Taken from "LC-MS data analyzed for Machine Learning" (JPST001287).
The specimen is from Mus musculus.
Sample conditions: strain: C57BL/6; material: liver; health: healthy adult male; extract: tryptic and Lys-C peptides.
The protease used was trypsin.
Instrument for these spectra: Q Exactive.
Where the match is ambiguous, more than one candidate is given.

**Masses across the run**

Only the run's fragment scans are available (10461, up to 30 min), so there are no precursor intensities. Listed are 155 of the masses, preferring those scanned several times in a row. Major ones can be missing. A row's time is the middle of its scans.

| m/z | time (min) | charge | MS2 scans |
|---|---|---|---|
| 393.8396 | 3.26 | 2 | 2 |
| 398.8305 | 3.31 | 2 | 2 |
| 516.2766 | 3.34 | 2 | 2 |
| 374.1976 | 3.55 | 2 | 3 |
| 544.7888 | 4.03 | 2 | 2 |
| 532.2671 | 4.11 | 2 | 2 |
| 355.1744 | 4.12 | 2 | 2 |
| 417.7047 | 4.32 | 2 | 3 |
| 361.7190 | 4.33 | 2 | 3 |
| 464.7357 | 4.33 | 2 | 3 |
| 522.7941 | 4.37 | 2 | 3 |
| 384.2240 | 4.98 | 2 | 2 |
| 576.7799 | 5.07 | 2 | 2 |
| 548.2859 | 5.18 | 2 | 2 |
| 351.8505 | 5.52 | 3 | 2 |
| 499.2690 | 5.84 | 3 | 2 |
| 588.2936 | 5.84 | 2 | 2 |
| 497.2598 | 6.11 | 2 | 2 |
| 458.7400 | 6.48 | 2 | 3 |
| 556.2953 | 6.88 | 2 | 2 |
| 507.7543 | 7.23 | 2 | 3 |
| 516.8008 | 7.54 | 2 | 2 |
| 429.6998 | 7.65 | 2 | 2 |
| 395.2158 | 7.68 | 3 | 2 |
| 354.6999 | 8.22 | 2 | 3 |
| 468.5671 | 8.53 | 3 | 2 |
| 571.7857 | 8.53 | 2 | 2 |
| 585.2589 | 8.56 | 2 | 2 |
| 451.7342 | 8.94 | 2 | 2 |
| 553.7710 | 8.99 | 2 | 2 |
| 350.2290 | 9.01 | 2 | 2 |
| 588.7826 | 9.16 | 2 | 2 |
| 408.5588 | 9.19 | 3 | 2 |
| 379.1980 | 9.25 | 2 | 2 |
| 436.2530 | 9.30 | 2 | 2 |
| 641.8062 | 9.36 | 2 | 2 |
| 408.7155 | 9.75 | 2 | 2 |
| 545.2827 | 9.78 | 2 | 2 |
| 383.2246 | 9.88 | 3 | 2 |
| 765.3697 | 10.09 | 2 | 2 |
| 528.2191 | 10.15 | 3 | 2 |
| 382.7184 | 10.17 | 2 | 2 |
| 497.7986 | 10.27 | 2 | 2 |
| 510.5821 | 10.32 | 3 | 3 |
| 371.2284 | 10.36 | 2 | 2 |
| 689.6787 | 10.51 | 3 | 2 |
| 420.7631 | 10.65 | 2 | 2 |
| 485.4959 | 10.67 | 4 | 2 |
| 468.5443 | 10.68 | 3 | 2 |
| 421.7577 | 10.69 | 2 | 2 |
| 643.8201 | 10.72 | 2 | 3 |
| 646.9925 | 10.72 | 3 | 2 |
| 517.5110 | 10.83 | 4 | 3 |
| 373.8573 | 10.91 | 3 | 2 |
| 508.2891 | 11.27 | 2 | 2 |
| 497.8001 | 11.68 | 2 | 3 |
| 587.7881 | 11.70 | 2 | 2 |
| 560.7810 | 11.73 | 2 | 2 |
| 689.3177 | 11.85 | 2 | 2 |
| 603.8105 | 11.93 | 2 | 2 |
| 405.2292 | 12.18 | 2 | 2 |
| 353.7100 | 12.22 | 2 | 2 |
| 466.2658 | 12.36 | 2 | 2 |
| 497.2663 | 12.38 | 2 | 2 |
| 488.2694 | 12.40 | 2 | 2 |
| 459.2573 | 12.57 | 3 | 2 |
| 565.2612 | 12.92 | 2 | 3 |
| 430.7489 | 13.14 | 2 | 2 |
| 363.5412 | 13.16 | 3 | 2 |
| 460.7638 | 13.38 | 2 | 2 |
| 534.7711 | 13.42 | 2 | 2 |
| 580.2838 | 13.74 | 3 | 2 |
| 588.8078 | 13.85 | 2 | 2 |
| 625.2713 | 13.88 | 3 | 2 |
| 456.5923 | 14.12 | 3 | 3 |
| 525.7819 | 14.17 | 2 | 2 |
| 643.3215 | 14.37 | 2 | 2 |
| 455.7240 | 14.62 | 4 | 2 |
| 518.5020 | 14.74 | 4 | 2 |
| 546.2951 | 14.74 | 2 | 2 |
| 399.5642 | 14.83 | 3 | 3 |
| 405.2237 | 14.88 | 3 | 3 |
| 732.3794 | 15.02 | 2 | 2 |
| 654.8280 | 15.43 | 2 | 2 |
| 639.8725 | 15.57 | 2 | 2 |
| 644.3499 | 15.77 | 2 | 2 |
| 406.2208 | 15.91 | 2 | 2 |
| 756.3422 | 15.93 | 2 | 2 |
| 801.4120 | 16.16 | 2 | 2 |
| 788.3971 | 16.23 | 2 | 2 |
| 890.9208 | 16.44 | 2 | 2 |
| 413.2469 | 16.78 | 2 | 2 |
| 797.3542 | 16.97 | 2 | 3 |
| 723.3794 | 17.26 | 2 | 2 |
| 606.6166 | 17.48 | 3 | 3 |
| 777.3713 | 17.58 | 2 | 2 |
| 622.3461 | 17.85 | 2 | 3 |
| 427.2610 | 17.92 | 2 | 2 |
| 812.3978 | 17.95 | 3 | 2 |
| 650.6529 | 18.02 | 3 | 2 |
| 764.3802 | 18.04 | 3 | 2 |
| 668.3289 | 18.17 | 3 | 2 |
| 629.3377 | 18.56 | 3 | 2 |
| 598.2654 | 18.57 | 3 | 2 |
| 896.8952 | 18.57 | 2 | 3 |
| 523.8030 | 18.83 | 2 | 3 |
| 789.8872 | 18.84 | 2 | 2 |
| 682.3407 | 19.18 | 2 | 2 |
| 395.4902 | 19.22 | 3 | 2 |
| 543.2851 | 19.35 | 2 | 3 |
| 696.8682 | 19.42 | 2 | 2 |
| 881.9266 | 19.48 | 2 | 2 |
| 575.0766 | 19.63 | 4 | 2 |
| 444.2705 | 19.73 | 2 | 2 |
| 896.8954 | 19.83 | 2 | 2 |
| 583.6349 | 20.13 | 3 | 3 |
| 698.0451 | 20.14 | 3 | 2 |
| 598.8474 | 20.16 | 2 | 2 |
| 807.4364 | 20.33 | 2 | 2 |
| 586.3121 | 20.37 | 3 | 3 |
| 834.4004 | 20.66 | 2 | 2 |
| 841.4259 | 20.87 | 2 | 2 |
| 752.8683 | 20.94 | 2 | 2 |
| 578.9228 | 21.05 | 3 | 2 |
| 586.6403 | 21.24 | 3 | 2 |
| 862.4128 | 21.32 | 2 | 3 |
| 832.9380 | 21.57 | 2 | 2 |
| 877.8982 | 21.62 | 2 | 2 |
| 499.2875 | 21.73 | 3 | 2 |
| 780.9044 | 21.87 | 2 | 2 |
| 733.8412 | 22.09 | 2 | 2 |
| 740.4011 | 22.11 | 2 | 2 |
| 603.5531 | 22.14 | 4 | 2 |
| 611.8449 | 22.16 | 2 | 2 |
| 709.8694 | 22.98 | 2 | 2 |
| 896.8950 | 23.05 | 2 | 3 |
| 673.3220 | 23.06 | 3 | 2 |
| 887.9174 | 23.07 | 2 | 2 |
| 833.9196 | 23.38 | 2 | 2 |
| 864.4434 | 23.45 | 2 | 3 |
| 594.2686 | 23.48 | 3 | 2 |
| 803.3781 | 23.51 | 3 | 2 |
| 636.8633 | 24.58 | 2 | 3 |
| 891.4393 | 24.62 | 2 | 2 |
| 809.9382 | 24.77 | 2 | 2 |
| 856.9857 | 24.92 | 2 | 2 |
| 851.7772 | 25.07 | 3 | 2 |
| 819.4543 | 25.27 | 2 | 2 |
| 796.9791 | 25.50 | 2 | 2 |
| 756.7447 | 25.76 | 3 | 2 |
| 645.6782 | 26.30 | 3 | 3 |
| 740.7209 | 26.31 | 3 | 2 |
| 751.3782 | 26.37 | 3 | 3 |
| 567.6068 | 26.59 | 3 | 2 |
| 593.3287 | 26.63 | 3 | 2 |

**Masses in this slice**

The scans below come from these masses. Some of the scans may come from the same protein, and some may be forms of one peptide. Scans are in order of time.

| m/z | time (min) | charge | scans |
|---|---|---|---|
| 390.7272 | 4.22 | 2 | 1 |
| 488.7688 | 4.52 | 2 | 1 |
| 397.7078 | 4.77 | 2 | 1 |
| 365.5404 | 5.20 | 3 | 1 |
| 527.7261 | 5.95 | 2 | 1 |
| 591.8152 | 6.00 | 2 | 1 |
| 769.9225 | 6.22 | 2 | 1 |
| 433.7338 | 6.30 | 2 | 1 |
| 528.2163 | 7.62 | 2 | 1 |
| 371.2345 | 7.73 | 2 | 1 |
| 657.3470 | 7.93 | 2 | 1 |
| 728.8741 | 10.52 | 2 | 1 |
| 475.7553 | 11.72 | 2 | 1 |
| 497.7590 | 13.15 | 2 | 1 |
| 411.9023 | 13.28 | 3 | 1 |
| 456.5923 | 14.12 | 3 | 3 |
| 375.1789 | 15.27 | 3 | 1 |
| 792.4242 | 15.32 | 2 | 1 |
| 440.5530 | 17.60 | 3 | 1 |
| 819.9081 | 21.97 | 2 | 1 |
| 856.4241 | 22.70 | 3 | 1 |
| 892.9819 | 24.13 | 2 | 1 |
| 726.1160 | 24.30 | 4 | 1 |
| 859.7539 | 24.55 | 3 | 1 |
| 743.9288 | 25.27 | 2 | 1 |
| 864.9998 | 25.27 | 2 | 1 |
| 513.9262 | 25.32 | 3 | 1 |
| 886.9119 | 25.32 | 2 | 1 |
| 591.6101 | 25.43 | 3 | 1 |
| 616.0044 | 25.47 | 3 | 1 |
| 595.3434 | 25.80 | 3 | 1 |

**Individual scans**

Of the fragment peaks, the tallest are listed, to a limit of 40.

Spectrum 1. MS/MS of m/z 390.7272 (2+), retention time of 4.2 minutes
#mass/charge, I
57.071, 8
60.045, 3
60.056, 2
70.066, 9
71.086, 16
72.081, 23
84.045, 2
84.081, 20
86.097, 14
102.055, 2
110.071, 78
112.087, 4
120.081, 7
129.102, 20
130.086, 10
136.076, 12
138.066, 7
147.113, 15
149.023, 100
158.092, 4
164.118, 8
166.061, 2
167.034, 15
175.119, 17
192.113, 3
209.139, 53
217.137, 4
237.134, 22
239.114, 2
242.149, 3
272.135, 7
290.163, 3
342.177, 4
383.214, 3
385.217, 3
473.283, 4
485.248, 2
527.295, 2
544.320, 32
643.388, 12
Peaks accounted for: 175.119 y1, 473.283 y4, 544.320 y5, 643.388 y6, 237.134 b2, 158.092 y1-NH3, 272.135 y2-NH3, 385.217 y3-NH3, 527.295 y5-NH3, 290.163 b3-H2O, 209.139 a2, 242.149 internal VAA, 72.081 imm(V), 86.097 imm(L/I), 110.071 imm(H), 112.087 imm(R-NH3)
Suggested sequence: HVAAINR
Posterior probability: 0.99
Source protein: Urocanate hydratase (Uroc1, Q8VC12)

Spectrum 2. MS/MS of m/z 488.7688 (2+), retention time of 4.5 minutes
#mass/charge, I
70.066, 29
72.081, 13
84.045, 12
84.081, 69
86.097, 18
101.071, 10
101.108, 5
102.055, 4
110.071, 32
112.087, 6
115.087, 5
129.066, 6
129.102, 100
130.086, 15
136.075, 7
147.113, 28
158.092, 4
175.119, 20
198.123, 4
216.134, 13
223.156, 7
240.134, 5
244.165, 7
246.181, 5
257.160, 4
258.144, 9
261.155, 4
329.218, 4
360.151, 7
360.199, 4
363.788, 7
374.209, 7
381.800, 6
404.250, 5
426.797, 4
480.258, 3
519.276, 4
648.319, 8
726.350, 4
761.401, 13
Peaks accounted for: 147.113 y1, 246.181 y2, 404.250 y4, 519.276 y5, 648.319 y6, 761.401 y7, 216.134 b2, 329.218 b3, 129.102 y1-H2O, 130.086 y1-NH3, 198.123 b2-H2O, 480.258 parent-NH3²⁺, 240.134 internal GTV-H2O, 258.144 internal GTV, 72.081 imm(V), 84.045 imm(E-H2O), 84.081 imm(K-NH3), 86.097 imm(L/I), 101.108 imm(K), 102.055 imm(E)
Suggested sequence: SKIEDGTVK
Posterior probability: 0.99
Source protein: 3-alpha-hydroxysteroid dehydrogenase type 1 (Akr1c14, Q91WT7)

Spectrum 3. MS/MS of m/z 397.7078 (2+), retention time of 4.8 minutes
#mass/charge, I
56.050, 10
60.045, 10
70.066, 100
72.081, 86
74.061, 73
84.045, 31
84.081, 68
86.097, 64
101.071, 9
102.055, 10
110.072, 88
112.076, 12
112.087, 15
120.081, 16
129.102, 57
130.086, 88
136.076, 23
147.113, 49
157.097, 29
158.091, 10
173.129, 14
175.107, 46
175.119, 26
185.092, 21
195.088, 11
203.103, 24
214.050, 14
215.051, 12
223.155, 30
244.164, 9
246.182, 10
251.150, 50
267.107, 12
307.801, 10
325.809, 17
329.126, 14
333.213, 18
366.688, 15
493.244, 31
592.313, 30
Peaks accounted for: 147.113 y1, 246.182 y2, 333.213 y3, 493.244 y4, 592.313 y5, 203.103 b2, 129.102 y1-H2O, 130.086 y1-NH3, 185.092 b2-H2O, 74.061 a1, 175.107 a2, 60.045 imm(S), 72.081 imm(V), 84.081 imm(K-NH3)
Suggested sequence: TTVC(cam)SVK
Posterior probability: 0.99
Source protein: Flavin-containing monooxygenase 5 (Fmo5, P97872)

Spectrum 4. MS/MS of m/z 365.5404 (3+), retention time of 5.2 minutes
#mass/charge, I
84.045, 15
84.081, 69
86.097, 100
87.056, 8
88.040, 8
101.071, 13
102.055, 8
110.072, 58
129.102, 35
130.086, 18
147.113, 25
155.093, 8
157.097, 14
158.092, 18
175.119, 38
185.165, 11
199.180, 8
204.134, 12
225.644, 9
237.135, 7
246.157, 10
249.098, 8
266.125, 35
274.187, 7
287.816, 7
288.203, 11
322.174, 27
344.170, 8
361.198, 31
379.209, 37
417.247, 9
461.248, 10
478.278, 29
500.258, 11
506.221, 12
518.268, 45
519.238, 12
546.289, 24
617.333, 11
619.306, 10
Peaks accounted for: 175.119 y1, 246.157 y2, 461.248 y4, 518.268 y5, 617.333 y6, 266.125 b2, 379.209 b3, 478.278 b4, 158.092 y1-NH3, 500.258 y5-H2O, 249.098 b2-NH3, 129.102 internal VG-CO, 157.097 internal VG, 84.045 imm(Q-NH3), 86.097 imm(L/I), 101.071 imm(Q), 110.072 imm(H)
Suggested sequence: HQLVVGSQAR
Posterior probability: 0.99
Source protein: Urocanate hydratase (Uroc1, Q8VC12)

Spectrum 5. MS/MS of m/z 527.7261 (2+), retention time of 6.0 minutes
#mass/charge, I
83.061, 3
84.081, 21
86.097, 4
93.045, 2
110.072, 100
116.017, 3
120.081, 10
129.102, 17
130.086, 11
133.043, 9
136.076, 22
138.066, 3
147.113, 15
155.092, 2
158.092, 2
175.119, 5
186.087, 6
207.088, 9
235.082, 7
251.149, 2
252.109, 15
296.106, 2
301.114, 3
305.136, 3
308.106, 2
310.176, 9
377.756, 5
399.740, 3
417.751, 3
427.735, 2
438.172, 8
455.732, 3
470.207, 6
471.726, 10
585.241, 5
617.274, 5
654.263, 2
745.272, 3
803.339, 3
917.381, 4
Peaks accounted for: 147.113 y1, 310.176 y2, 470.207 y3, 617.274 y4, 803.339 y6, 917.381 y7, 252.109 b2, 438.172 b4, 585.241 b5, 745.272 b6, 129.102 y1-H2O, 130.086 y1-NH3, 235.082 b2-NH3, 305.136 b3-H2O, 158.092 internal NA-CO, 186.087 internal NA, 301.114 internal NAD, 308.106 internal FC(cam), 84.081 imm(K-NH3), 110.072 imm(H), 120.081 imm(F), 133.043 imm(C(cam)), 136.076 imm(Y)
Suggested sequence: HNADFC(cam)YK
Posterior probability: 0.99
Source protein: Sorbitol dehydrogenase (Sord, Q64442)

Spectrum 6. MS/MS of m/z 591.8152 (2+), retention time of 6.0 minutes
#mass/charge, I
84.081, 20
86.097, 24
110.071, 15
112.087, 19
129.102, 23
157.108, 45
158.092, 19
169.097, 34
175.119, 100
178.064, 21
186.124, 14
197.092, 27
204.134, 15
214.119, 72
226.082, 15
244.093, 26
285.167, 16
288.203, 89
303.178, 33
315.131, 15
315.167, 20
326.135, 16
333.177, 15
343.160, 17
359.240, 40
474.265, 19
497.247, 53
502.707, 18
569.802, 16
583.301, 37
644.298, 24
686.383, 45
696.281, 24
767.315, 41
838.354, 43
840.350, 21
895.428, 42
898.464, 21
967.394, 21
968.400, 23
Peaks accounted for: 175.119 y1, 288.203 y2, 686.383 y6, 898.464 y8, 285.167 b2, 497.247 b4, 895.428 b8, 157.108 y1-H2O, 158.092 y1-NH3, 583.301 parent-NH3²⁺, 86.097 imm(L/I), 112.087 imm(R-NH3)
Suggested sequence: RQPDTPAELR
Posterior probability: 0.90
Source protein: Maleylacetoacetate isomerase (Gstz1, Q9WVL0)

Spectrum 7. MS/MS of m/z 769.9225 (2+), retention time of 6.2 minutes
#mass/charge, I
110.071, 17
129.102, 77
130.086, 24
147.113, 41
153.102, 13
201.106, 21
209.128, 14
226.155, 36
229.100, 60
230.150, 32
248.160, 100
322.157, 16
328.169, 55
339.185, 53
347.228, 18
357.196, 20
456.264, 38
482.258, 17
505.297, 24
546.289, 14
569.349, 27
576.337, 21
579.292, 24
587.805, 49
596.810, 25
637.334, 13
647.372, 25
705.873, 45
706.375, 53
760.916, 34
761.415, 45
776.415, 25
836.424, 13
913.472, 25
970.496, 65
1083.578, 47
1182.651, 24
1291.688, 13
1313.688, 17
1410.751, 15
Peaks accounted for: 147.113 y1, 248.160 y2, 347.228 y3, 505.297 y5, 576.337 y6, 647.372 y7, 776.415 y8, 913.472 y9, 970.496 y10, 1083.578 y11, 1182.651 y12, 1313.688 y13, 1410.751 y14, 705.873 y14²⁺, 226.155 b2, 357.196 b3, 456.264 b4, 569.349 b5, 482.258 b9²⁺, 546.289 b11²⁺, 596.810 b12²⁺, 1291.688 b13, 129.102 y1-H2O, 130.086 y1-NH3, 230.150 y2-H2O, 209.128 b2-NH3, 339.185 b3-H2O, 587.805 b12-H2O²⁺, 637.334 b13-H2O²⁺, 760.916 parent-H2O²⁺, 761.415 parent-NH3²⁺, 201.106 internal PM-CO, 229.100 internal PM, 328.169 internal PMV, 110.071 imm(H), 706.375 y14²⁺ iso1
Suggested sequence: KPMVLGHEAAGTVTK
Posterior probability: 0.99
Source protein: Sorbitol dehydrogenase (Sord, Q64442)

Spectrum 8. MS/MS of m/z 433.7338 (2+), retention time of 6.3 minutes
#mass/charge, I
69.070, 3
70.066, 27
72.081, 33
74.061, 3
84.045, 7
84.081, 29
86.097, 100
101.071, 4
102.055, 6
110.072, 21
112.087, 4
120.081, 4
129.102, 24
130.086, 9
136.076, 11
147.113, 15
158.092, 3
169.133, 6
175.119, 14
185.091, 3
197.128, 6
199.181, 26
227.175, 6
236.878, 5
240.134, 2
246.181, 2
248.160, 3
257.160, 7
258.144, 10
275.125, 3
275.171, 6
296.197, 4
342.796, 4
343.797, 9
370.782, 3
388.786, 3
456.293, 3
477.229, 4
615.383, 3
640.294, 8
Peaks accounted for: 147.113 y1, 275.171 y2, 477.229 y4, 640.294 y5, 227.175 b2, 129.102 y1-H2O, 130.086 y1-NH3, 257.160 y2-H2O, 258.144 y2-NH3, 199.181 a2, 84.045 imm(Q-NH3), 84.081 imm(K-NH3), 86.097 imm(L/I), 101.071 imm(Q), 136.076 imm(Y)
Suggested sequence: ILYSDQK
Posterior probability: 0.98
Source protein: Urocanate hydratase (Uroc1, Q8VC12) (or a close relative)

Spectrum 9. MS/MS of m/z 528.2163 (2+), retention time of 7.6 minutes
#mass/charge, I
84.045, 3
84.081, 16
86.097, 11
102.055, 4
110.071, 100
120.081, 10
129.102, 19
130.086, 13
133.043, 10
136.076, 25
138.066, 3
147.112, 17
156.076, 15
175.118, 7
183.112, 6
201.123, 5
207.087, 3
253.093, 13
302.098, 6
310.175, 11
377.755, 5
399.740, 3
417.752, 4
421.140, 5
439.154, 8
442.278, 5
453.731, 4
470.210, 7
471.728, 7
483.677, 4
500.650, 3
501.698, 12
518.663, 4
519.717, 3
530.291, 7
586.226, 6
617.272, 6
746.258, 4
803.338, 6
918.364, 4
Relative to scan 5, the neutral mass is about 0.98 Da heavier. Recurring here: that scan's y1, y2, y3, y4 and y6. Moved by the same mass: scan 5's b2 to 253.093, b4 to 439.154, b5 to 586.226, b6 to 746.258, y7 to 918.364.
Peaks accounted for: 147.112 y1, 310.175 y2, 470.210 y3, 617.272 y4, 803.338 y6, 918.364 y7, 253.093 b2, 439.154 b4, 586.226 b5, 746.258 b6, 129.102 y1-H2O, 130.086 y1-NH3, 421.140 b4-H2O, 302.098 internal N(deam)AD, 84.081 imm(K-NH3), 110.071 imm(H), 120.081 imm(F), 133.043 imm(C(cam)), 136.076 imm(Y)
Suggested sequence: HN(deam)ADFC(cam)YK
Posterior probability: 0.99
Source protein: Sorbitol dehydrogenase (Sord, Q64442)

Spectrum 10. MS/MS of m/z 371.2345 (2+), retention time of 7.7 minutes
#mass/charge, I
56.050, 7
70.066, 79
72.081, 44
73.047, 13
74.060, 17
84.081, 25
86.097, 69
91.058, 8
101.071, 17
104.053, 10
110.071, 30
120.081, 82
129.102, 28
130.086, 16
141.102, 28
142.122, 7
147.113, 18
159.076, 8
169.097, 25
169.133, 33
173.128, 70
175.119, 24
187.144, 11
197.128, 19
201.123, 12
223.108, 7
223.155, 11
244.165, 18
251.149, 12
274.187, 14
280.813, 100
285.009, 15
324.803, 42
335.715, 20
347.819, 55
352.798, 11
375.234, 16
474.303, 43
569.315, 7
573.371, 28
Peaks accounted for: 175.119 y1, 375.234 y3, 474.303 y4, 573.371 y5, 335.715 y6²⁺, 169.097 b2, 141.102 a2, 70.066 imm(P), 72.081 imm(V), 86.097 imm(L/I)
Suggested sequence: APVVLSR
Posterior probability: 0.99
Source protein: Urocanate hydratase (Uroc1, Q8VC12)

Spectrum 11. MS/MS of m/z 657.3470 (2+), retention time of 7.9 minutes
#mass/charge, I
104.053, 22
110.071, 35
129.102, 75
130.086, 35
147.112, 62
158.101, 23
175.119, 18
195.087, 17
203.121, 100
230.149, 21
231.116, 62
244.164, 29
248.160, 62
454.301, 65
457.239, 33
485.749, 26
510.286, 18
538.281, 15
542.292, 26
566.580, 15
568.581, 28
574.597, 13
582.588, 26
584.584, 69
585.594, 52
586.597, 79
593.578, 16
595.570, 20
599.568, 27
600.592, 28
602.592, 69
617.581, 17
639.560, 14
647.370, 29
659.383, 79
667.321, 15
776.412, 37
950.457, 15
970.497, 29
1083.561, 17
Relative to scan 7, this peptide measures about 225.15 Da lighter. Recurring here: scan 7's y1, y2, y7, y8 and y10. Moved by the same mass: scan 7's b4 to 231.116 (b2 here).
Peaks accounted for: 147.112 y1, 248.160 y2, 647.370 y7, 776.412 y8, 457.239 y9²⁺, 970.497 y10, 485.749 y10²⁺, 542.292 y11²⁺, 231.116 b2, 538.281 b5, 667.321 b6, 129.102 y1-H2O, 130.086 y1-NH3, 230.149 y2-H2O, 203.121 a2, 510.286 a5, 195.087 internal GH, 104.053 imm(M), 110.071 imm(H)
Suggested sequence: MVLGHEAAGTVTK
Posterior probability: 0.99
Source protein: Sorbitol dehydrogenase (Sord, Q64442)

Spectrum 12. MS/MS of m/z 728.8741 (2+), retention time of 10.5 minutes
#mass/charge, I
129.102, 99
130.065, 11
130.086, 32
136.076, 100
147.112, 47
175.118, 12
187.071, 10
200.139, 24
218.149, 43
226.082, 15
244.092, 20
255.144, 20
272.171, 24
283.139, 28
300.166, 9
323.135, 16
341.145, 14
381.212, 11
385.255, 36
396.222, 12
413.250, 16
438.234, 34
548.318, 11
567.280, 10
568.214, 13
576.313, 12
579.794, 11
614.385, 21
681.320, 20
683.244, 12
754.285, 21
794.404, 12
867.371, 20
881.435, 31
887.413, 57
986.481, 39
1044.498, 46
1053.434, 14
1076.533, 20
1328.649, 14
Peaks accounted for: 147.112 y1, 218.149 y2, 381.212 y3, 438.234 y4, 567.280 y5, 681.320 y6, 794.404 y7, 881.435 y8, 1044.498 y9, 1328.649 y12, 300.166 b3, 413.250 b4, 576.313 b5, 1076.533 b10, 129.102 y1-H2O, 130.086 y1-NH3, 200.139 y2-H2O, 283.139 b3-NH3, 396.222 b4-NH3, 272.171 a3, 385.255 a4, 548.318 a5, 187.071 internal EG, 226.082 internal NE-H2O, 244.092 internal NE, 136.076 imm(Y)
Suggested sequence: KGNIYSLNEGYAK
Posterior probability: 0.99
Source protein: Fructose-1,6-bisphosphatase 1 (Fbp1, Q9QXD6)

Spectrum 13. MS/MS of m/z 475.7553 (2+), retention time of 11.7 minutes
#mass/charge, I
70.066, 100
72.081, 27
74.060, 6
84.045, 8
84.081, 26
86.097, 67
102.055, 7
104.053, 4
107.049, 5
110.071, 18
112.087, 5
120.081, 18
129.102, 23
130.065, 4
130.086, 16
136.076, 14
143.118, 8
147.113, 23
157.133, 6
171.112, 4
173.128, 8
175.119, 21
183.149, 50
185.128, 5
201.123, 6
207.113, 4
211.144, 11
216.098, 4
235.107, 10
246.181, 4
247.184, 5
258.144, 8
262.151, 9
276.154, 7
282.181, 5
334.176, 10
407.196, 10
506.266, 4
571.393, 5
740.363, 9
Peaks accounted for: 147.113 y1, 276.154 y2, 407.196 y3, 506.266 y4, 740.363 y6, 211.144 b2, 282.181 b3, 129.102 y1-H2O, 130.086 y1-NH3, 258.144 y2-H2O, 183.149 a2, 157.133 internal IA-CO, 185.128 internal IA, 207.113 internal AY-CO, 235.107 internal AY, 334.176 internal AYV, 70.066 imm(P), 72.081 imm(V), 84.045 imm(E-H2O), 84.081 imm(K-NH3), 86.097 imm(L/I), 102.055 imm(E), 104.053 imm(M), 136.076 imm(Y)
Suggested sequence: PIAYVMEK
Posterior probability: 0.99
Source protein: Fructose-1,6-bisphosphatase 1 (Fbp1, Q9QXD6)

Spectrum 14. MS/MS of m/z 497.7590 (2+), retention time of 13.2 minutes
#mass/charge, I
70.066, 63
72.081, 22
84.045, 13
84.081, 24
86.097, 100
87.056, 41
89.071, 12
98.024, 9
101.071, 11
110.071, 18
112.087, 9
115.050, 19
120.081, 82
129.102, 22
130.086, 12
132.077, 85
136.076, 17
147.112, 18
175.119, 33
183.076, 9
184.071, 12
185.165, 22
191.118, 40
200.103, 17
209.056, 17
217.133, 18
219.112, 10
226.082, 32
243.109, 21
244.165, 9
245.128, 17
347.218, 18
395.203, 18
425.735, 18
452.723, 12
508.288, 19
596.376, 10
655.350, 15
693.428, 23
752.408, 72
Peaks accounted for: 175.119 y1, 395.203 y3, 508.288 y4, 655.350 y5, 752.408 y6, 243.109 b2, 226.082 b2-NH3, 87.056 a1, 217.133 internal PF-CO, 245.128 internal PF, 70.066 imm(P), 84.045 imm(Q-NH3), 86.097 imm(L/I), 101.071 imm(Q), 112.087 imm(R-NH3), 120.081 imm(F), 136.076 imm(Y)
Suggested sequence: NQPFLGYR
Posterior probability: 0.99
Source protein: Long-chain fatty acid transport protein 5 (Slc27a5, Q4LDG0)

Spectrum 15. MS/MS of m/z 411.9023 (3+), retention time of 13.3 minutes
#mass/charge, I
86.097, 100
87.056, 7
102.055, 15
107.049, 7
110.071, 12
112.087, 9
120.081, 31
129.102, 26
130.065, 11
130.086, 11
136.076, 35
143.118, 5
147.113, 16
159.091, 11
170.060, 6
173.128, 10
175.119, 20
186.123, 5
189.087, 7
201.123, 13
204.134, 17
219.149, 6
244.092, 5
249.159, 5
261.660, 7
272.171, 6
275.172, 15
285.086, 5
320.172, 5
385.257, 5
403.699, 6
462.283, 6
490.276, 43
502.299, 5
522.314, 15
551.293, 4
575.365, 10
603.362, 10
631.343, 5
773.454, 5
Peaks accounted for: 147.113 y1, 204.134 y2, 275.172 y3, 502.299 y5, 631.343 y6, 320.172 b2, 490.276 b4, 603.362 b5, 129.102 y1-H2O, 130.086 y1-NH3, 186.123 y2-H2O, 462.283 a4, 575.365 a5, 244.092 internal EN, 86.097 imm(L/I), 87.056 imm(N), 102.055 imm(E), 112.087 imm(R-NH3), 136.076 imm(Y)
Suggested sequence: RYLGIENLAGK
Posterior probability: 0.99
Source protein: Urocanate hydratase (Uroc1, Q8VC12)

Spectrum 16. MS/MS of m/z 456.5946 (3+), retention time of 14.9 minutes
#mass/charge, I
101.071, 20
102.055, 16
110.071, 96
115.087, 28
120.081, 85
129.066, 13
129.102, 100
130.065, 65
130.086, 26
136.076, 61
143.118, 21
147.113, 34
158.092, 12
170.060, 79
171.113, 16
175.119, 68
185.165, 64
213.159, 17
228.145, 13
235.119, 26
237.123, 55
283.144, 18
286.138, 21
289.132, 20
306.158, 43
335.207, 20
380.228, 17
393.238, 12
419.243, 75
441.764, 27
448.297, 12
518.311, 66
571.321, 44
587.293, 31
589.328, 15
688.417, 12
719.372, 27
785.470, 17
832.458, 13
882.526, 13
Peaks accounted for: 175.119 y1, 306.158 y2, 419.243 y3, 518.311 y4, 688.417 y6, 785.470 y7, 393.238 y7²⁺, 882.526 y8, 441.764 y8²⁺, 158.092 y1-NH3, 289.132 y2-NH3, 235.119 b4-NH3²⁺, 719.372 b7-H2O, 832.458 b8-H2O, 102.055 a1, 380.228 internal KPPG
Suggested sequence: EEVKPPGIVIMR
Posterior probability: 0.99
Source protein: Phytanoyl-CoA dioxygenase, peroxisomal (Phyh, O35386)

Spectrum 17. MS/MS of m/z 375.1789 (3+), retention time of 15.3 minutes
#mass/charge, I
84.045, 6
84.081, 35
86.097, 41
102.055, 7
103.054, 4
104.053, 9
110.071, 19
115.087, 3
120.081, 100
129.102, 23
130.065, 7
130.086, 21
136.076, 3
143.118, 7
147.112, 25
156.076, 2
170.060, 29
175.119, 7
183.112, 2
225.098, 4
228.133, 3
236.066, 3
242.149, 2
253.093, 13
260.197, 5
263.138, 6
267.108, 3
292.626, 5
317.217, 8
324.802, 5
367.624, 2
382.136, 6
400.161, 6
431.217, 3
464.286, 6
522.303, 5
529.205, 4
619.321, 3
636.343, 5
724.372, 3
Peaks accounted for: 147.112 y1, 260.197 y2, 317.217 y3, 464.286 y4, 724.372 y6, 431.217 y7²⁺, 400.161 b3, 529.205 b4, 129.102 y1-H2O, 130.086 y1-NH3, 225.098 internal DH-CO, 253.093 internal DH, 267.108 internal HE, 382.136 internal DHE, 84.045 imm(E-H2O), 84.081 imm(K-NH3), 86.097 imm(L/I), 102.055 imm(E), 104.053 imm(M), 110.071 imm(H), 120.081 imm(F)
Suggested sequence: FDHEMFGLK
Posterior probability: 0.99
Source protein: Flavin-containing monooxygenase 5 (Fmo5, P97872)

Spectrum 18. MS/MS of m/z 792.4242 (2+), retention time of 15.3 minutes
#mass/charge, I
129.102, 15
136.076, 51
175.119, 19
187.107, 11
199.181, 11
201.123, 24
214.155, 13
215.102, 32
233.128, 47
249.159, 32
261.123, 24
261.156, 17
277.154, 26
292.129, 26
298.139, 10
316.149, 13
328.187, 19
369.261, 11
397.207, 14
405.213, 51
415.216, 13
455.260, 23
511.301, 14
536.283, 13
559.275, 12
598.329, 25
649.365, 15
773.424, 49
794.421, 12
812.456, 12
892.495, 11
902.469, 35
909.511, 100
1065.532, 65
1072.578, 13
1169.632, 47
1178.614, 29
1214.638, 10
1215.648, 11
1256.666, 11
Peaks accounted for: 261.156 y2, 511.301 y4, 598.329 y5, 812.456 y7, 909.511 y8, 455.260 y8²⁺, 1072.578 y9, 1169.632 y10, 1256.666 y11, 215.102 b2, 328.187 b3, 415.216 b4, 129.102 y1-H2O, 892.495 y8-NH3, 397.207 b4-H2O, 187.107 a2, 201.123 internal LS, 233.128 internal PY-CO, 261.123 internal PY, 298.139 internal DLS-H2O, 316.149 internal DLS, 536.283 internal PTISH, 649.365 internal PTISHI, 136.076 imm(Y)
Suggested sequence: VDLSPYPTISHINK
Posterior probability: 0.99
Source protein: Maleylacetoacetate isomerase (Gstz1, Q9WVL0)

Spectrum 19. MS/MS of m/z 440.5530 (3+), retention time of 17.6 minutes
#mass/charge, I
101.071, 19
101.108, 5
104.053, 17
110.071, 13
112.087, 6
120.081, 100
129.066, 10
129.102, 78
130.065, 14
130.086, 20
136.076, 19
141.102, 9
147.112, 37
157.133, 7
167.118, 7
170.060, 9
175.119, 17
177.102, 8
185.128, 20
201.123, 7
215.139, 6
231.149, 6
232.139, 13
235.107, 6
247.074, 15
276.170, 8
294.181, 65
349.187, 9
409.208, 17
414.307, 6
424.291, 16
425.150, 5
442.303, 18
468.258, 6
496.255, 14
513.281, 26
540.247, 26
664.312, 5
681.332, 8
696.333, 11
Peaks accounted for: 147.112 y1, 294.181 y2, 409.208 y3, 540.247 y4, 696.333 y6, 349.187 b3, 496.255 b4, 681.332 b6, 129.102 y1-H2O, 130.086 y1-NH3, 276.170 y2-H2O, 664.312 b6-NH3, 101.108 a1, 468.258 a4, 247.074 internal MD, 101.071 imm(Q), 104.053 imm(M), 120.081 imm(F), 136.076 imm(Y)
Suggested sequence: KYGFQGVMDFK
Posterior probability: 0.99
Source protein: Phytanoyl-CoA dioxygenase, peroxisomal (Phyh, O35386)

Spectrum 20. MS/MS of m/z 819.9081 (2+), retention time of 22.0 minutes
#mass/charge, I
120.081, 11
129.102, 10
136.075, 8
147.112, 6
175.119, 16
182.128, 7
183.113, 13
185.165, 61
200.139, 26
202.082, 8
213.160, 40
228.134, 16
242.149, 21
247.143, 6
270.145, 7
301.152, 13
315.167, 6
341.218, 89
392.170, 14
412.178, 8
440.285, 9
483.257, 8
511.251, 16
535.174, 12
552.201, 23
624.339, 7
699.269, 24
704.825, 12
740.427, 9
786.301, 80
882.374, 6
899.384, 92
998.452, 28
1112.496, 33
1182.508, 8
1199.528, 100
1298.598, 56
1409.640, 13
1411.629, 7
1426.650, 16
Peaks accounted for: 175.119 y1, 392.170 y3, 552.201 y4, 699.269 y5, 786.301 y6, 899.384 y7, 998.452 y8, 1112.496 y9, 1199.528 y10, 1298.598 y11, 1426.650 y12, 213.160 b2, 341.218 b3, 440.285 b4, 740.427 b7, 535.174 y4-NH3, 1182.508 y10-NH3, 1409.640 y12-NH3, 704.825 y12-H2O²⁺, 624.339 b6-NH3, 185.165 a2, 200.139 internal QV-CO, 202.082 internal SN, 228.134 internal QV, 242.149 internal IQ, 301.152 internal VSN, 315.167 internal QVS, 120.081 imm(F)
Suggested sequence: VIQVSNVLSFC(cam)GC(cam)R
Posterior probability: 0.99
Source protein: Long-chain fatty acid transport protein 5 (Slc27a5, Q4LDG0)

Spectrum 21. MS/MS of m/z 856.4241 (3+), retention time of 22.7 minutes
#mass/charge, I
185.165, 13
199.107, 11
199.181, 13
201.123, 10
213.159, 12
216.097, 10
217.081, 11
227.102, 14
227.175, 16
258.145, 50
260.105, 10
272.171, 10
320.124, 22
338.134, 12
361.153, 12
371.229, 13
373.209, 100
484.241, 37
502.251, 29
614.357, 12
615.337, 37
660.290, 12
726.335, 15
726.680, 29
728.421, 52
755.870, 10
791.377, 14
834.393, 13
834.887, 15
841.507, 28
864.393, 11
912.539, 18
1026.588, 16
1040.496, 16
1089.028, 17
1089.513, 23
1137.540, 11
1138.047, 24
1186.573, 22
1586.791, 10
Peaks accounted for: 373.209 y3, 502.251 y4, 615.337 y5, 728.421 y6, 841.507 y7, 912.539 y8, 1026.588 y9, 1586.791 y14, 338.134 b3, 258.145 y2-H2O, 484.241 y4-H2O, 320.124 b3-H2O, 864.393 b8-H2O, 185.165 internal VL-CO, 199.107 internal EP-CO, 199.181 internal II-CO, 213.159 internal VL, 216.097 internal NT, 217.081 internal SE, 227.102 internal EP, 227.175 internal II, 260.105 internal C(cam)V, 361.153 internal TC(cam)V
Suggested sequence: SSYATC(cam)VLVSEENTNAIIIEPEK
Posterior probability: 0.90
Source protein: Fructose-1,6-bisphosphatase 1 (Fbp1, Q9QXD6)

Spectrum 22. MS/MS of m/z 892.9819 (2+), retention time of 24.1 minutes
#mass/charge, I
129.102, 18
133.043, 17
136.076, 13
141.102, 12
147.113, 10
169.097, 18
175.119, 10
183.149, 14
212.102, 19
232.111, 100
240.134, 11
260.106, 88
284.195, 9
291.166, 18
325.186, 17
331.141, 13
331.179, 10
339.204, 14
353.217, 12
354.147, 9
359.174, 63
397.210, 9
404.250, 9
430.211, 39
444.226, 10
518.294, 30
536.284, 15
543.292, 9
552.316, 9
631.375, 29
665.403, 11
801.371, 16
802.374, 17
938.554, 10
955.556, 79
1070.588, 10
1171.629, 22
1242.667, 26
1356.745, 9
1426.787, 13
Peaks accounted for: 147.113 y1, 291.166 y3, 404.250 y4, 518.294 y5, 631.375 y6, 955.556 y9, 1070.588 y10, 1171.629 y11, 1242.667 y12, 1426.787 y14, 260.106 b2, 359.174 b3, 430.211 b4, 543.292 b5, 129.102 y1-H2O, 133.043 a1, 232.111 a2, 331.179 a3, 212.102 internal PN, 284.195 internal VAL, 325.186 internal PNI, 552.316 internal PNILN
Suggested sequence: C(cam)VVALATDPNILNLSGK
Posterior probability: 0.99
Source protein: Dehydrogenase/reductase SDR family member 1 (Dhrs1, Q99L04)

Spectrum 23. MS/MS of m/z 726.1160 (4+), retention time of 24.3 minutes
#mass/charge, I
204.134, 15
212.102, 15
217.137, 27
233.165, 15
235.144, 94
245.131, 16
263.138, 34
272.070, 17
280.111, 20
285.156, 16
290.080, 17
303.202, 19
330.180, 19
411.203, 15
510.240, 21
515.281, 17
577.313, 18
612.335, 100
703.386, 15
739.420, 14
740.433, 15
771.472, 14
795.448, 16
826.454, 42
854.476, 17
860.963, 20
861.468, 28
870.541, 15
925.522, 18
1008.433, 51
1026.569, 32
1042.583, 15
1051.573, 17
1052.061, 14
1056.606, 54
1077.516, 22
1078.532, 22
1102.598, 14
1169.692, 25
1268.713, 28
Peaks accounted for: 204.134 y2, 303.202 y3, 515.281 y5, 612.335 y6, 740.433 y7, 854.476 y8, 1268.713 y12, 703.386 y13²⁺, 795.448 y15²⁺, 860.963 y16²⁺, 1051.573 y20²⁺, 263.138 b2, 245.131 b2-H2O, 235.144 a2, 212.102 internal PN, 272.070 internal EC(cam)-H2O, 290.080 internal EC(cam), 861.468 y16²⁺ iso1
Suggested sequence: YVEC(cam)FTGPNIMALHGMLINKPPDVGK
Posterior probability: 0.90
Source protein: Phytanoyl-CoA dioxygenase, peroxisomal (Phyh, O35386)

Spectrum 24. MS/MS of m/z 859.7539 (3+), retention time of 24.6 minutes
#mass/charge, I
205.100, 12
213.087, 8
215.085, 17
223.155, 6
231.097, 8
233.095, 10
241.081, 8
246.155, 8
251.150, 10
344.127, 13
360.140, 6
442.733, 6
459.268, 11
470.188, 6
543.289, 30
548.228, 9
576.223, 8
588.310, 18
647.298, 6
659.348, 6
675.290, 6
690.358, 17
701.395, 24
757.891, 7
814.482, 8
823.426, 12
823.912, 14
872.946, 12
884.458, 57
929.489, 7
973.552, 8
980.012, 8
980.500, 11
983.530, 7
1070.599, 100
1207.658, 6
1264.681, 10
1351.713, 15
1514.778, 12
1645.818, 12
Peaks accounted for: 543.289 y5, 690.358 y6, 973.552 y9, 1070.599 y10, 1207.658 y11, 1264.681 y12, 1351.713 y13, 1514.778 y14, 757.891 y14²⁺, 1645.818 y15, 872.946 y16²⁺, 929.489 y17²⁺, 980.012 y18²⁺, 233.095 b2, 215.085 b2-H2O, 344.127 b3-H2O, 205.100 a2, 213.087 internal TE-H2O, 231.097 internal TE, 360.140 internal TEE
Suggested sequence: MTEEQTLVMYSGHPLGLFPSSPR
Posterior probability: 0.99
Source protein: Urocanate hydratase (Uroc1, Q8VC12)

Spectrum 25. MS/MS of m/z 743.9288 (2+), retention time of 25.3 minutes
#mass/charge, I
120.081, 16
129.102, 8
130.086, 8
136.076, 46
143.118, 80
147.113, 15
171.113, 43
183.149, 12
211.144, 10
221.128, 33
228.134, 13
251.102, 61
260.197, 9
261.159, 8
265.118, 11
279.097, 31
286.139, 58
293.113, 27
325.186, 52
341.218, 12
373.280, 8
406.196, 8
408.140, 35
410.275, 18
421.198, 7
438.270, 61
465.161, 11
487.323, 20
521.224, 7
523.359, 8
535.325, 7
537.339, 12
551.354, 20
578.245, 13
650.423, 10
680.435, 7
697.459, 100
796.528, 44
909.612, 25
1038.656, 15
Peaks accounted for: 147.113 y1, 260.197 y2, 373.280 y3, 487.323 y4, 697.459 y6, 796.528 y7, 909.612 y8, 1038.656 y9, 171.113 b2, 286.139 b3, 578.245 b5, 129.102 y1-H2O, 130.086 y1-NH3, 680.435 y6-NH3, 143.118 a2, 183.149 internal PI-CO, 211.144 internal PI, 228.134 internal IN, 251.102 internal DY-CO, 265.118 internal YE-CO, 279.097 internal DY, 293.113 internal YE, 325.186 internal PIN, 341.218 internal INL, 406.196 internal YEI, 408.140 internal DYE, 438.270 internal PINL, 521.224 internal IDYE, 551.354 internal PINLI, 136.076 imm(Y)
Suggested sequence: GIDYEIVPINLIK
Posterior probability: 0.99
Source protein: Maleylacetoacetate isomerase (Gstz1, Q9WVL0)

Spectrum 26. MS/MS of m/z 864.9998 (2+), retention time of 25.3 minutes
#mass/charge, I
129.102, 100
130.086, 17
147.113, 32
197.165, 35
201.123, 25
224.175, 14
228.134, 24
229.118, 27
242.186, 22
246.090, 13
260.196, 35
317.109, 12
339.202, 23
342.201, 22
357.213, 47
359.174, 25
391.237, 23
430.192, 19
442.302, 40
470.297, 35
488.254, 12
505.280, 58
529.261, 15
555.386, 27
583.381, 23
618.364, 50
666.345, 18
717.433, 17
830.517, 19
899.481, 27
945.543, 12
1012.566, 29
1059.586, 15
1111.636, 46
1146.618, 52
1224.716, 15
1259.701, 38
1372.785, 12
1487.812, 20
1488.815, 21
Peaks accounted for: 147.113 y1, 260.196 y2, 391.237 y3, 505.280 y4, 618.364 y5, 717.433 y6, 830.517 y7, 945.543 y8, 1059.586 y9, 1146.618 y10, 1259.701 y11, 1372.785 y12, 1487.812 y13, 242.186 b2, 357.213 b3, 470.297 b4, 583.381 b5, 899.481 b8, 1012.566 b9, 1111.636 b10, 1224.716 b11, 129.102 y1-H2O, 130.086 y1-NH3, 488.254 y4-NH3, 224.175 b2-H2O, 339.202 b3-H2O, 442.302 a4, 555.386 a5, 201.123 internal LS, 228.134 internal IN, 229.118 internal LD, 246.090 internal NM, 317.109 internal SND, 342.201 internal LDI, 359.174 internal INM, 430.192 internal LSND, 1488.815 y13 iso1
Suggested sequence: KLDILSNDLVINMLK
Posterior probability: 0.99
Source protein: Fructose-1,6-bisphosphatase 1 (Fbp1, Q9QXD6)

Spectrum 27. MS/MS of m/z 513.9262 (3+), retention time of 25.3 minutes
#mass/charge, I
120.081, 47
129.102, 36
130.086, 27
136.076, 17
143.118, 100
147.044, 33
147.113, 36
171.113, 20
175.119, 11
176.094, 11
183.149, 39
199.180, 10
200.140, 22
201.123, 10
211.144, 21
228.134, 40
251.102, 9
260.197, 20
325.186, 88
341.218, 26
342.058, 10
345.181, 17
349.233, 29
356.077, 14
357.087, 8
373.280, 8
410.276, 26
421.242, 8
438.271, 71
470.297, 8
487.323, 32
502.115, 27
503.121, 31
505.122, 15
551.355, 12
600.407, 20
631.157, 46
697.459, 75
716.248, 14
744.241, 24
Against scan 25, this peptide measures about 52.91 Da heavier. Shared peaks include that scan's b2, y1, y2, y3, y4 and y6. Moved by the same mass: scan 25's b5 to 631.157.
Peaks accounted for: 147.113 y1, 260.197 y2, 373.280 y3, 487.323 y4, 600.407 y5, 697.459 y6, 349.233 y6²⁺, 171.113 b2, 502.115 b4, 631.157 b5, 744.241 b6, 129.102 y1-H2O, 130.086 y1-NH3, 470.297 y4-NH3, 143.118 a2, 716.248 a6, 183.149 internal PI-CO, 200.140 internal IN-CO, 211.144 internal PI, 228.134 internal IN, 325.186 internal PIN, 341.218 internal INL, 438.271 internal PINL, 551.355 internal PINLI, 136.076 imm(Y)
Suggested sequence: GIDYEIVPINLIK with an iron(III) ion in place of three protons (+52.911 Da); the site is not settled
Posterior probability: 0.90
Source protein: Maleylacetoacetate isomerase (Gstz1, Q9WVL0)

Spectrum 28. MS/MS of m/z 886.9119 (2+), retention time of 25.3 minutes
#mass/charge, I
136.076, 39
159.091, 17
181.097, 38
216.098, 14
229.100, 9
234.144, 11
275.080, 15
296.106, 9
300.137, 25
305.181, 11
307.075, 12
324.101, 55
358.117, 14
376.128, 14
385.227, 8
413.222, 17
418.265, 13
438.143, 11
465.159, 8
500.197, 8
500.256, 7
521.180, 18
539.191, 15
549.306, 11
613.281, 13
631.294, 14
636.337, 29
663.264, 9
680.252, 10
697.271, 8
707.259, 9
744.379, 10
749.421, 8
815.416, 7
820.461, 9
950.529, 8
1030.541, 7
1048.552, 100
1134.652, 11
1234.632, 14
Peaks accounted for: 234.144 y2, 305.181 y3, 418.265 y4, 549.306 y5, 636.337 y6, 749.421 y7, 820.461 y8, 1048.552 y10, 1234.632 y11, 324.101 b2, 438.143 b3, 539.191 b4, 1030.541 y10-H2O, 521.180 b4-H2O, 707.259 b5-H2O, 296.106 a2, 216.098 internal NT, 229.100 internal PM, 275.080 internal C(cam)N, 300.137 internal PMA, 358.117 internal C(cam)NT-H2O, 376.128 internal C(cam)NT, 413.222 internal PMAI, 500.256 internal PMAIS, 631.294 internal PMAISM, 136.076 imm(Y), 159.091 imm(W)
Suggested sequence: YC(cam)NTWPMAISMLASK
Posterior probability: 0.99
Source protein: Sorbitol dehydrogenase (Sord, Q64442)

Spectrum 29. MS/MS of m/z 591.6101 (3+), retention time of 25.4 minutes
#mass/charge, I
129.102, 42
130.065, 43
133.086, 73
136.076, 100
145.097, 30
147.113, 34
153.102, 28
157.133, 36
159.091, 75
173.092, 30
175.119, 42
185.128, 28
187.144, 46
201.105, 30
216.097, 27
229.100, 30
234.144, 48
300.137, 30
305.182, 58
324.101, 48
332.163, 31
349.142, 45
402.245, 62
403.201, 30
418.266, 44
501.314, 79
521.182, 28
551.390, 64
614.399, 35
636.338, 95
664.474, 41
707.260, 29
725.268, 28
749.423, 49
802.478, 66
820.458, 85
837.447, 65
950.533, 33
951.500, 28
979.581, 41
The same neutral mass as scan 28, at another charge and at about the same time. Shared peaks include scan 28's b2, y2, y3, y4, y6, y7 and y8.
Peaks accounted for: 147.113 y1, 234.144 y2, 305.182 y3, 418.266 y4, 636.338 y6, 749.423 y7, 820.458 y8, 951.500 y9, 324.101 b2, 725.268 b5, 129.102 y1-H2O, 521.182 b4-H2O, 707.260 b5-H2O, 157.133 internal AI-CO, 185.128 internal AI, 201.105 internal PM-CO, 216.097 internal NT, 229.100 internal PM, 300.137 internal PMA, 332.163 internal ISM, 403.201 internal MAIS, 136.076 imm(Y), 159.091 imm(W)
Suggested sequence: YC(cam)NTWPMAISMLASK
Posterior probability: 0.99
Source protein: Sorbitol dehydrogenase (Sord, Q64442)

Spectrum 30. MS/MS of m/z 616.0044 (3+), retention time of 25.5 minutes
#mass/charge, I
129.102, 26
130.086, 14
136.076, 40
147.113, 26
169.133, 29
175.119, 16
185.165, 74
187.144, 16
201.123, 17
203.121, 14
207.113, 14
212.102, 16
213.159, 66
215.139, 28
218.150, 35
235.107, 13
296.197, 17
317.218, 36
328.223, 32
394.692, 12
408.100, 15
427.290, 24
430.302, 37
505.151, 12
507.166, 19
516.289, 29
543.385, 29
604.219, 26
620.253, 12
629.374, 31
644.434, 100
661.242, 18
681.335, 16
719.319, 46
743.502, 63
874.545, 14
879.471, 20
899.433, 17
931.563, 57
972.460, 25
Peaks accounted for: 147.113 y1, 218.150 y2, 317.218 y3, 430.302 y4, 543.385 y5, 644.434 y6, 743.502 y7, 874.545 y8, 931.563 y9, 213.159 b2, 719.319 b7, 972.460 b10, 129.102 y1-H2O, 130.086 y1-NH3, 201.123 y2-NH3, 185.165 a2, 187.144 internal TL-CO, 215.139 internal TL, 328.223 internal TLL, 408.100 internal C(cys)GAG, 427.290 internal VTLL
Suggested sequence: VLVC(cys)GAGPVGMVTLLVAK
Posterior probability: 0.80
Source protein: Sorbitol dehydrogenase (Sord, Q64442), if the peptide is right

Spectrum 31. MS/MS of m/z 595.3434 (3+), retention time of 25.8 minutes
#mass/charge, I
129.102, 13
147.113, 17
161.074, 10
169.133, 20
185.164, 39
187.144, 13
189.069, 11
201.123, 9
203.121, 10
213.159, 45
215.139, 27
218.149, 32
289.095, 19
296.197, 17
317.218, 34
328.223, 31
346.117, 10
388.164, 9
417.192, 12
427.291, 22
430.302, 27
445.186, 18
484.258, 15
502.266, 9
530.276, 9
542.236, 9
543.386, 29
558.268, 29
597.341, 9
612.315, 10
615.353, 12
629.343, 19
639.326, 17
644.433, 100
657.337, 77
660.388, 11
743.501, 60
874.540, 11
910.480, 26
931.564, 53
Peaks accounted for: 147.113 y1, 218.149 y2, 317.218 y3, 430.302 y4, 543.386 y5, 644.433 y6, 743.501 y7, 874.540 y8, 931.564 y9, 213.159 b2, 657.337 b7, 910.480 b10, 129.102 y1-H2O, 201.123 y2-NH3, 639.326 b7-H2O, 185.164 a2, 629.343 a7, 161.074 internal GM-CO, 187.144 internal TL-CO, 189.069 internal GM, 215.139 internal TL, 289.095 internal C(cam)GA, 328.223 internal TLL, 346.117 internal C(cam)GAG, 388.164 internal VC(cam)GA, 427.291 internal VTLL, 484.258 internal PVGMV
Suggested sequence: VLVC(cam)GAGPVGMVTLLVAK
Posterior probability: 0.99
Source protein: Sorbitol dehydrogenase (Sord, Q64442)

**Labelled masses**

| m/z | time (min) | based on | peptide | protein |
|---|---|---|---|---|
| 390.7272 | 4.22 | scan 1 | HVAAINR | Uroc1 |
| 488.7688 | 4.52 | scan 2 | SKIEDGTVK | Akr1c14 |
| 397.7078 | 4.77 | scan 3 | TTVC(cam)SVK | Fmo5 |
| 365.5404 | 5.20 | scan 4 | HQLVVGSQAR | Uroc1 |
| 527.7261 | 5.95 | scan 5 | HNADFC(cam)YK | Sord |
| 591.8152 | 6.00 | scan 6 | RQPDTPAELR | Gstz1 |
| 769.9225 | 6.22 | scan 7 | KPMVLGHEAAGTVTK | Sord |
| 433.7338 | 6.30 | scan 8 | ILYSDQK | Uroc1 (or a close relative) |
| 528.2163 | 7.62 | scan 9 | HN(deam)ADFC(cam)YK | Sord |
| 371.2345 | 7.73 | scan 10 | APVVLSR | Uroc1 |
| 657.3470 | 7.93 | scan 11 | MVLGHEAAGTVTK | Sord |
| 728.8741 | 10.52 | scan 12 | KGNIYSLNEGYAK | Fbp1 |
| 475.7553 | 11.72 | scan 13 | PIAYVMEK | Fbp1 |
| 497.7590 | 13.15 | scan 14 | NQPFLGYR | Slc27a5 |
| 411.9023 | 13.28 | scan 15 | RYLGIENLAGK | Uroc1 |
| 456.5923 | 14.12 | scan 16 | EEVKPPGIVIMR | Phyh |
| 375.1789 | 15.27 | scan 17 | FDHEMFGLK | Fmo5 |
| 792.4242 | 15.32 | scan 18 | VDLSPYPTISHINK | Gstz1 |
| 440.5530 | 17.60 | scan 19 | KYGFQGVMDFK | Phyh |
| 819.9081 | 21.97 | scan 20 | VIQVSNVLSFC(cam)GC(cam)R | Slc27a5 |
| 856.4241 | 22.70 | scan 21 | SSYATC(cam)VLVSEENTNAIIIEPEK | Fbp1 |
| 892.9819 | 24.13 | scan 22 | C(cam)VVALATDPNILNLSGK | Dhrs1 |
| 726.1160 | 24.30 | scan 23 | YVEC(cam)FTGPNIMALHGMLINKPPDVGK | Phyh |
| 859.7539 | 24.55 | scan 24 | MTEEQTLVMYSGHPLGLFPSSPR | Uroc1 |
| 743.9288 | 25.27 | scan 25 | GIDYEIVPINLIK | Gstz1 |
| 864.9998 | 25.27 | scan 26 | KLDILSNDLVINMLK | Fbp1 |
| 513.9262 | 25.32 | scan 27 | GIDYEIVPINLIK with an iron(III) ion in place of three protons (+52.911 Da); the site is not settled | Gstz1 |
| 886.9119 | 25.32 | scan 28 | YC(cam)NTWPMAISMLASK | Sord |
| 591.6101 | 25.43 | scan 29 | YC(cam)NTWPMAISMLASK | Sord |
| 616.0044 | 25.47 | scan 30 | VLVC(cys)GAGPVGMVTLLVAK (uncertain) | Sord, if the peptide is right |
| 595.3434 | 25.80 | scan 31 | VLVC(cam)GAGPVGMVTLLVAK | Sord |

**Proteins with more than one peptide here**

- Scans 1, 4, 8, 10, 15 and 24: 6 peptides of Urocanate hydratase (Uroc1, Q8VC12). These scans cover residues 148-170, 232-242, 386-392, 501-517 and 537-543 of its 676 residues. 1 of the peptides could also come from a close relative.
- Scans 3 and 17: 2 peptides of Flavin-containing monooxygenase 5 (Fmo5, P97872). These scans cover residues 109-115 and 265-273 of its 533 residues.
- Scans 5, 7, 9, 11, 28, 29 and 31: 5 peptides of Sorbitol dehydrogenase (Sord, Q64442). These scans cover residues 64-78, 135-142, 176-193 and 300-314 of its 357 residues. Scan 30 may belong here too.
- Scans 6, 18, 25 and 27: 3 peptides of Maleylacetoacetate isomerase (Gstz1, Q9WVL0). These scans cover residues 28-40, 178-191 and 206-215 of its 216 residues.
- Scans 12, 13, 21 and 26: 4 peptides of Fructose-1,6-bisphosphatase 1 (Fbp1, Q9QXD6). These scans cover residues 73-110, 206-218 and 284-291 of its 338 residues.
- Scans 14 and 20: 2 peptides of Long-chain fatty acid transport protein 5 (Slc27a5, Q4LDG0). These scans cover residues 311-324 and 501-508 of its 689 residues.
- Scans 16, 19 and 23: 3 peptides of Phytanoyl-CoA dioxygenase, peroxisomal (Phyh, O35386). These scans cover residues 91-102, 142-167 and 311-321 of its 338 residues.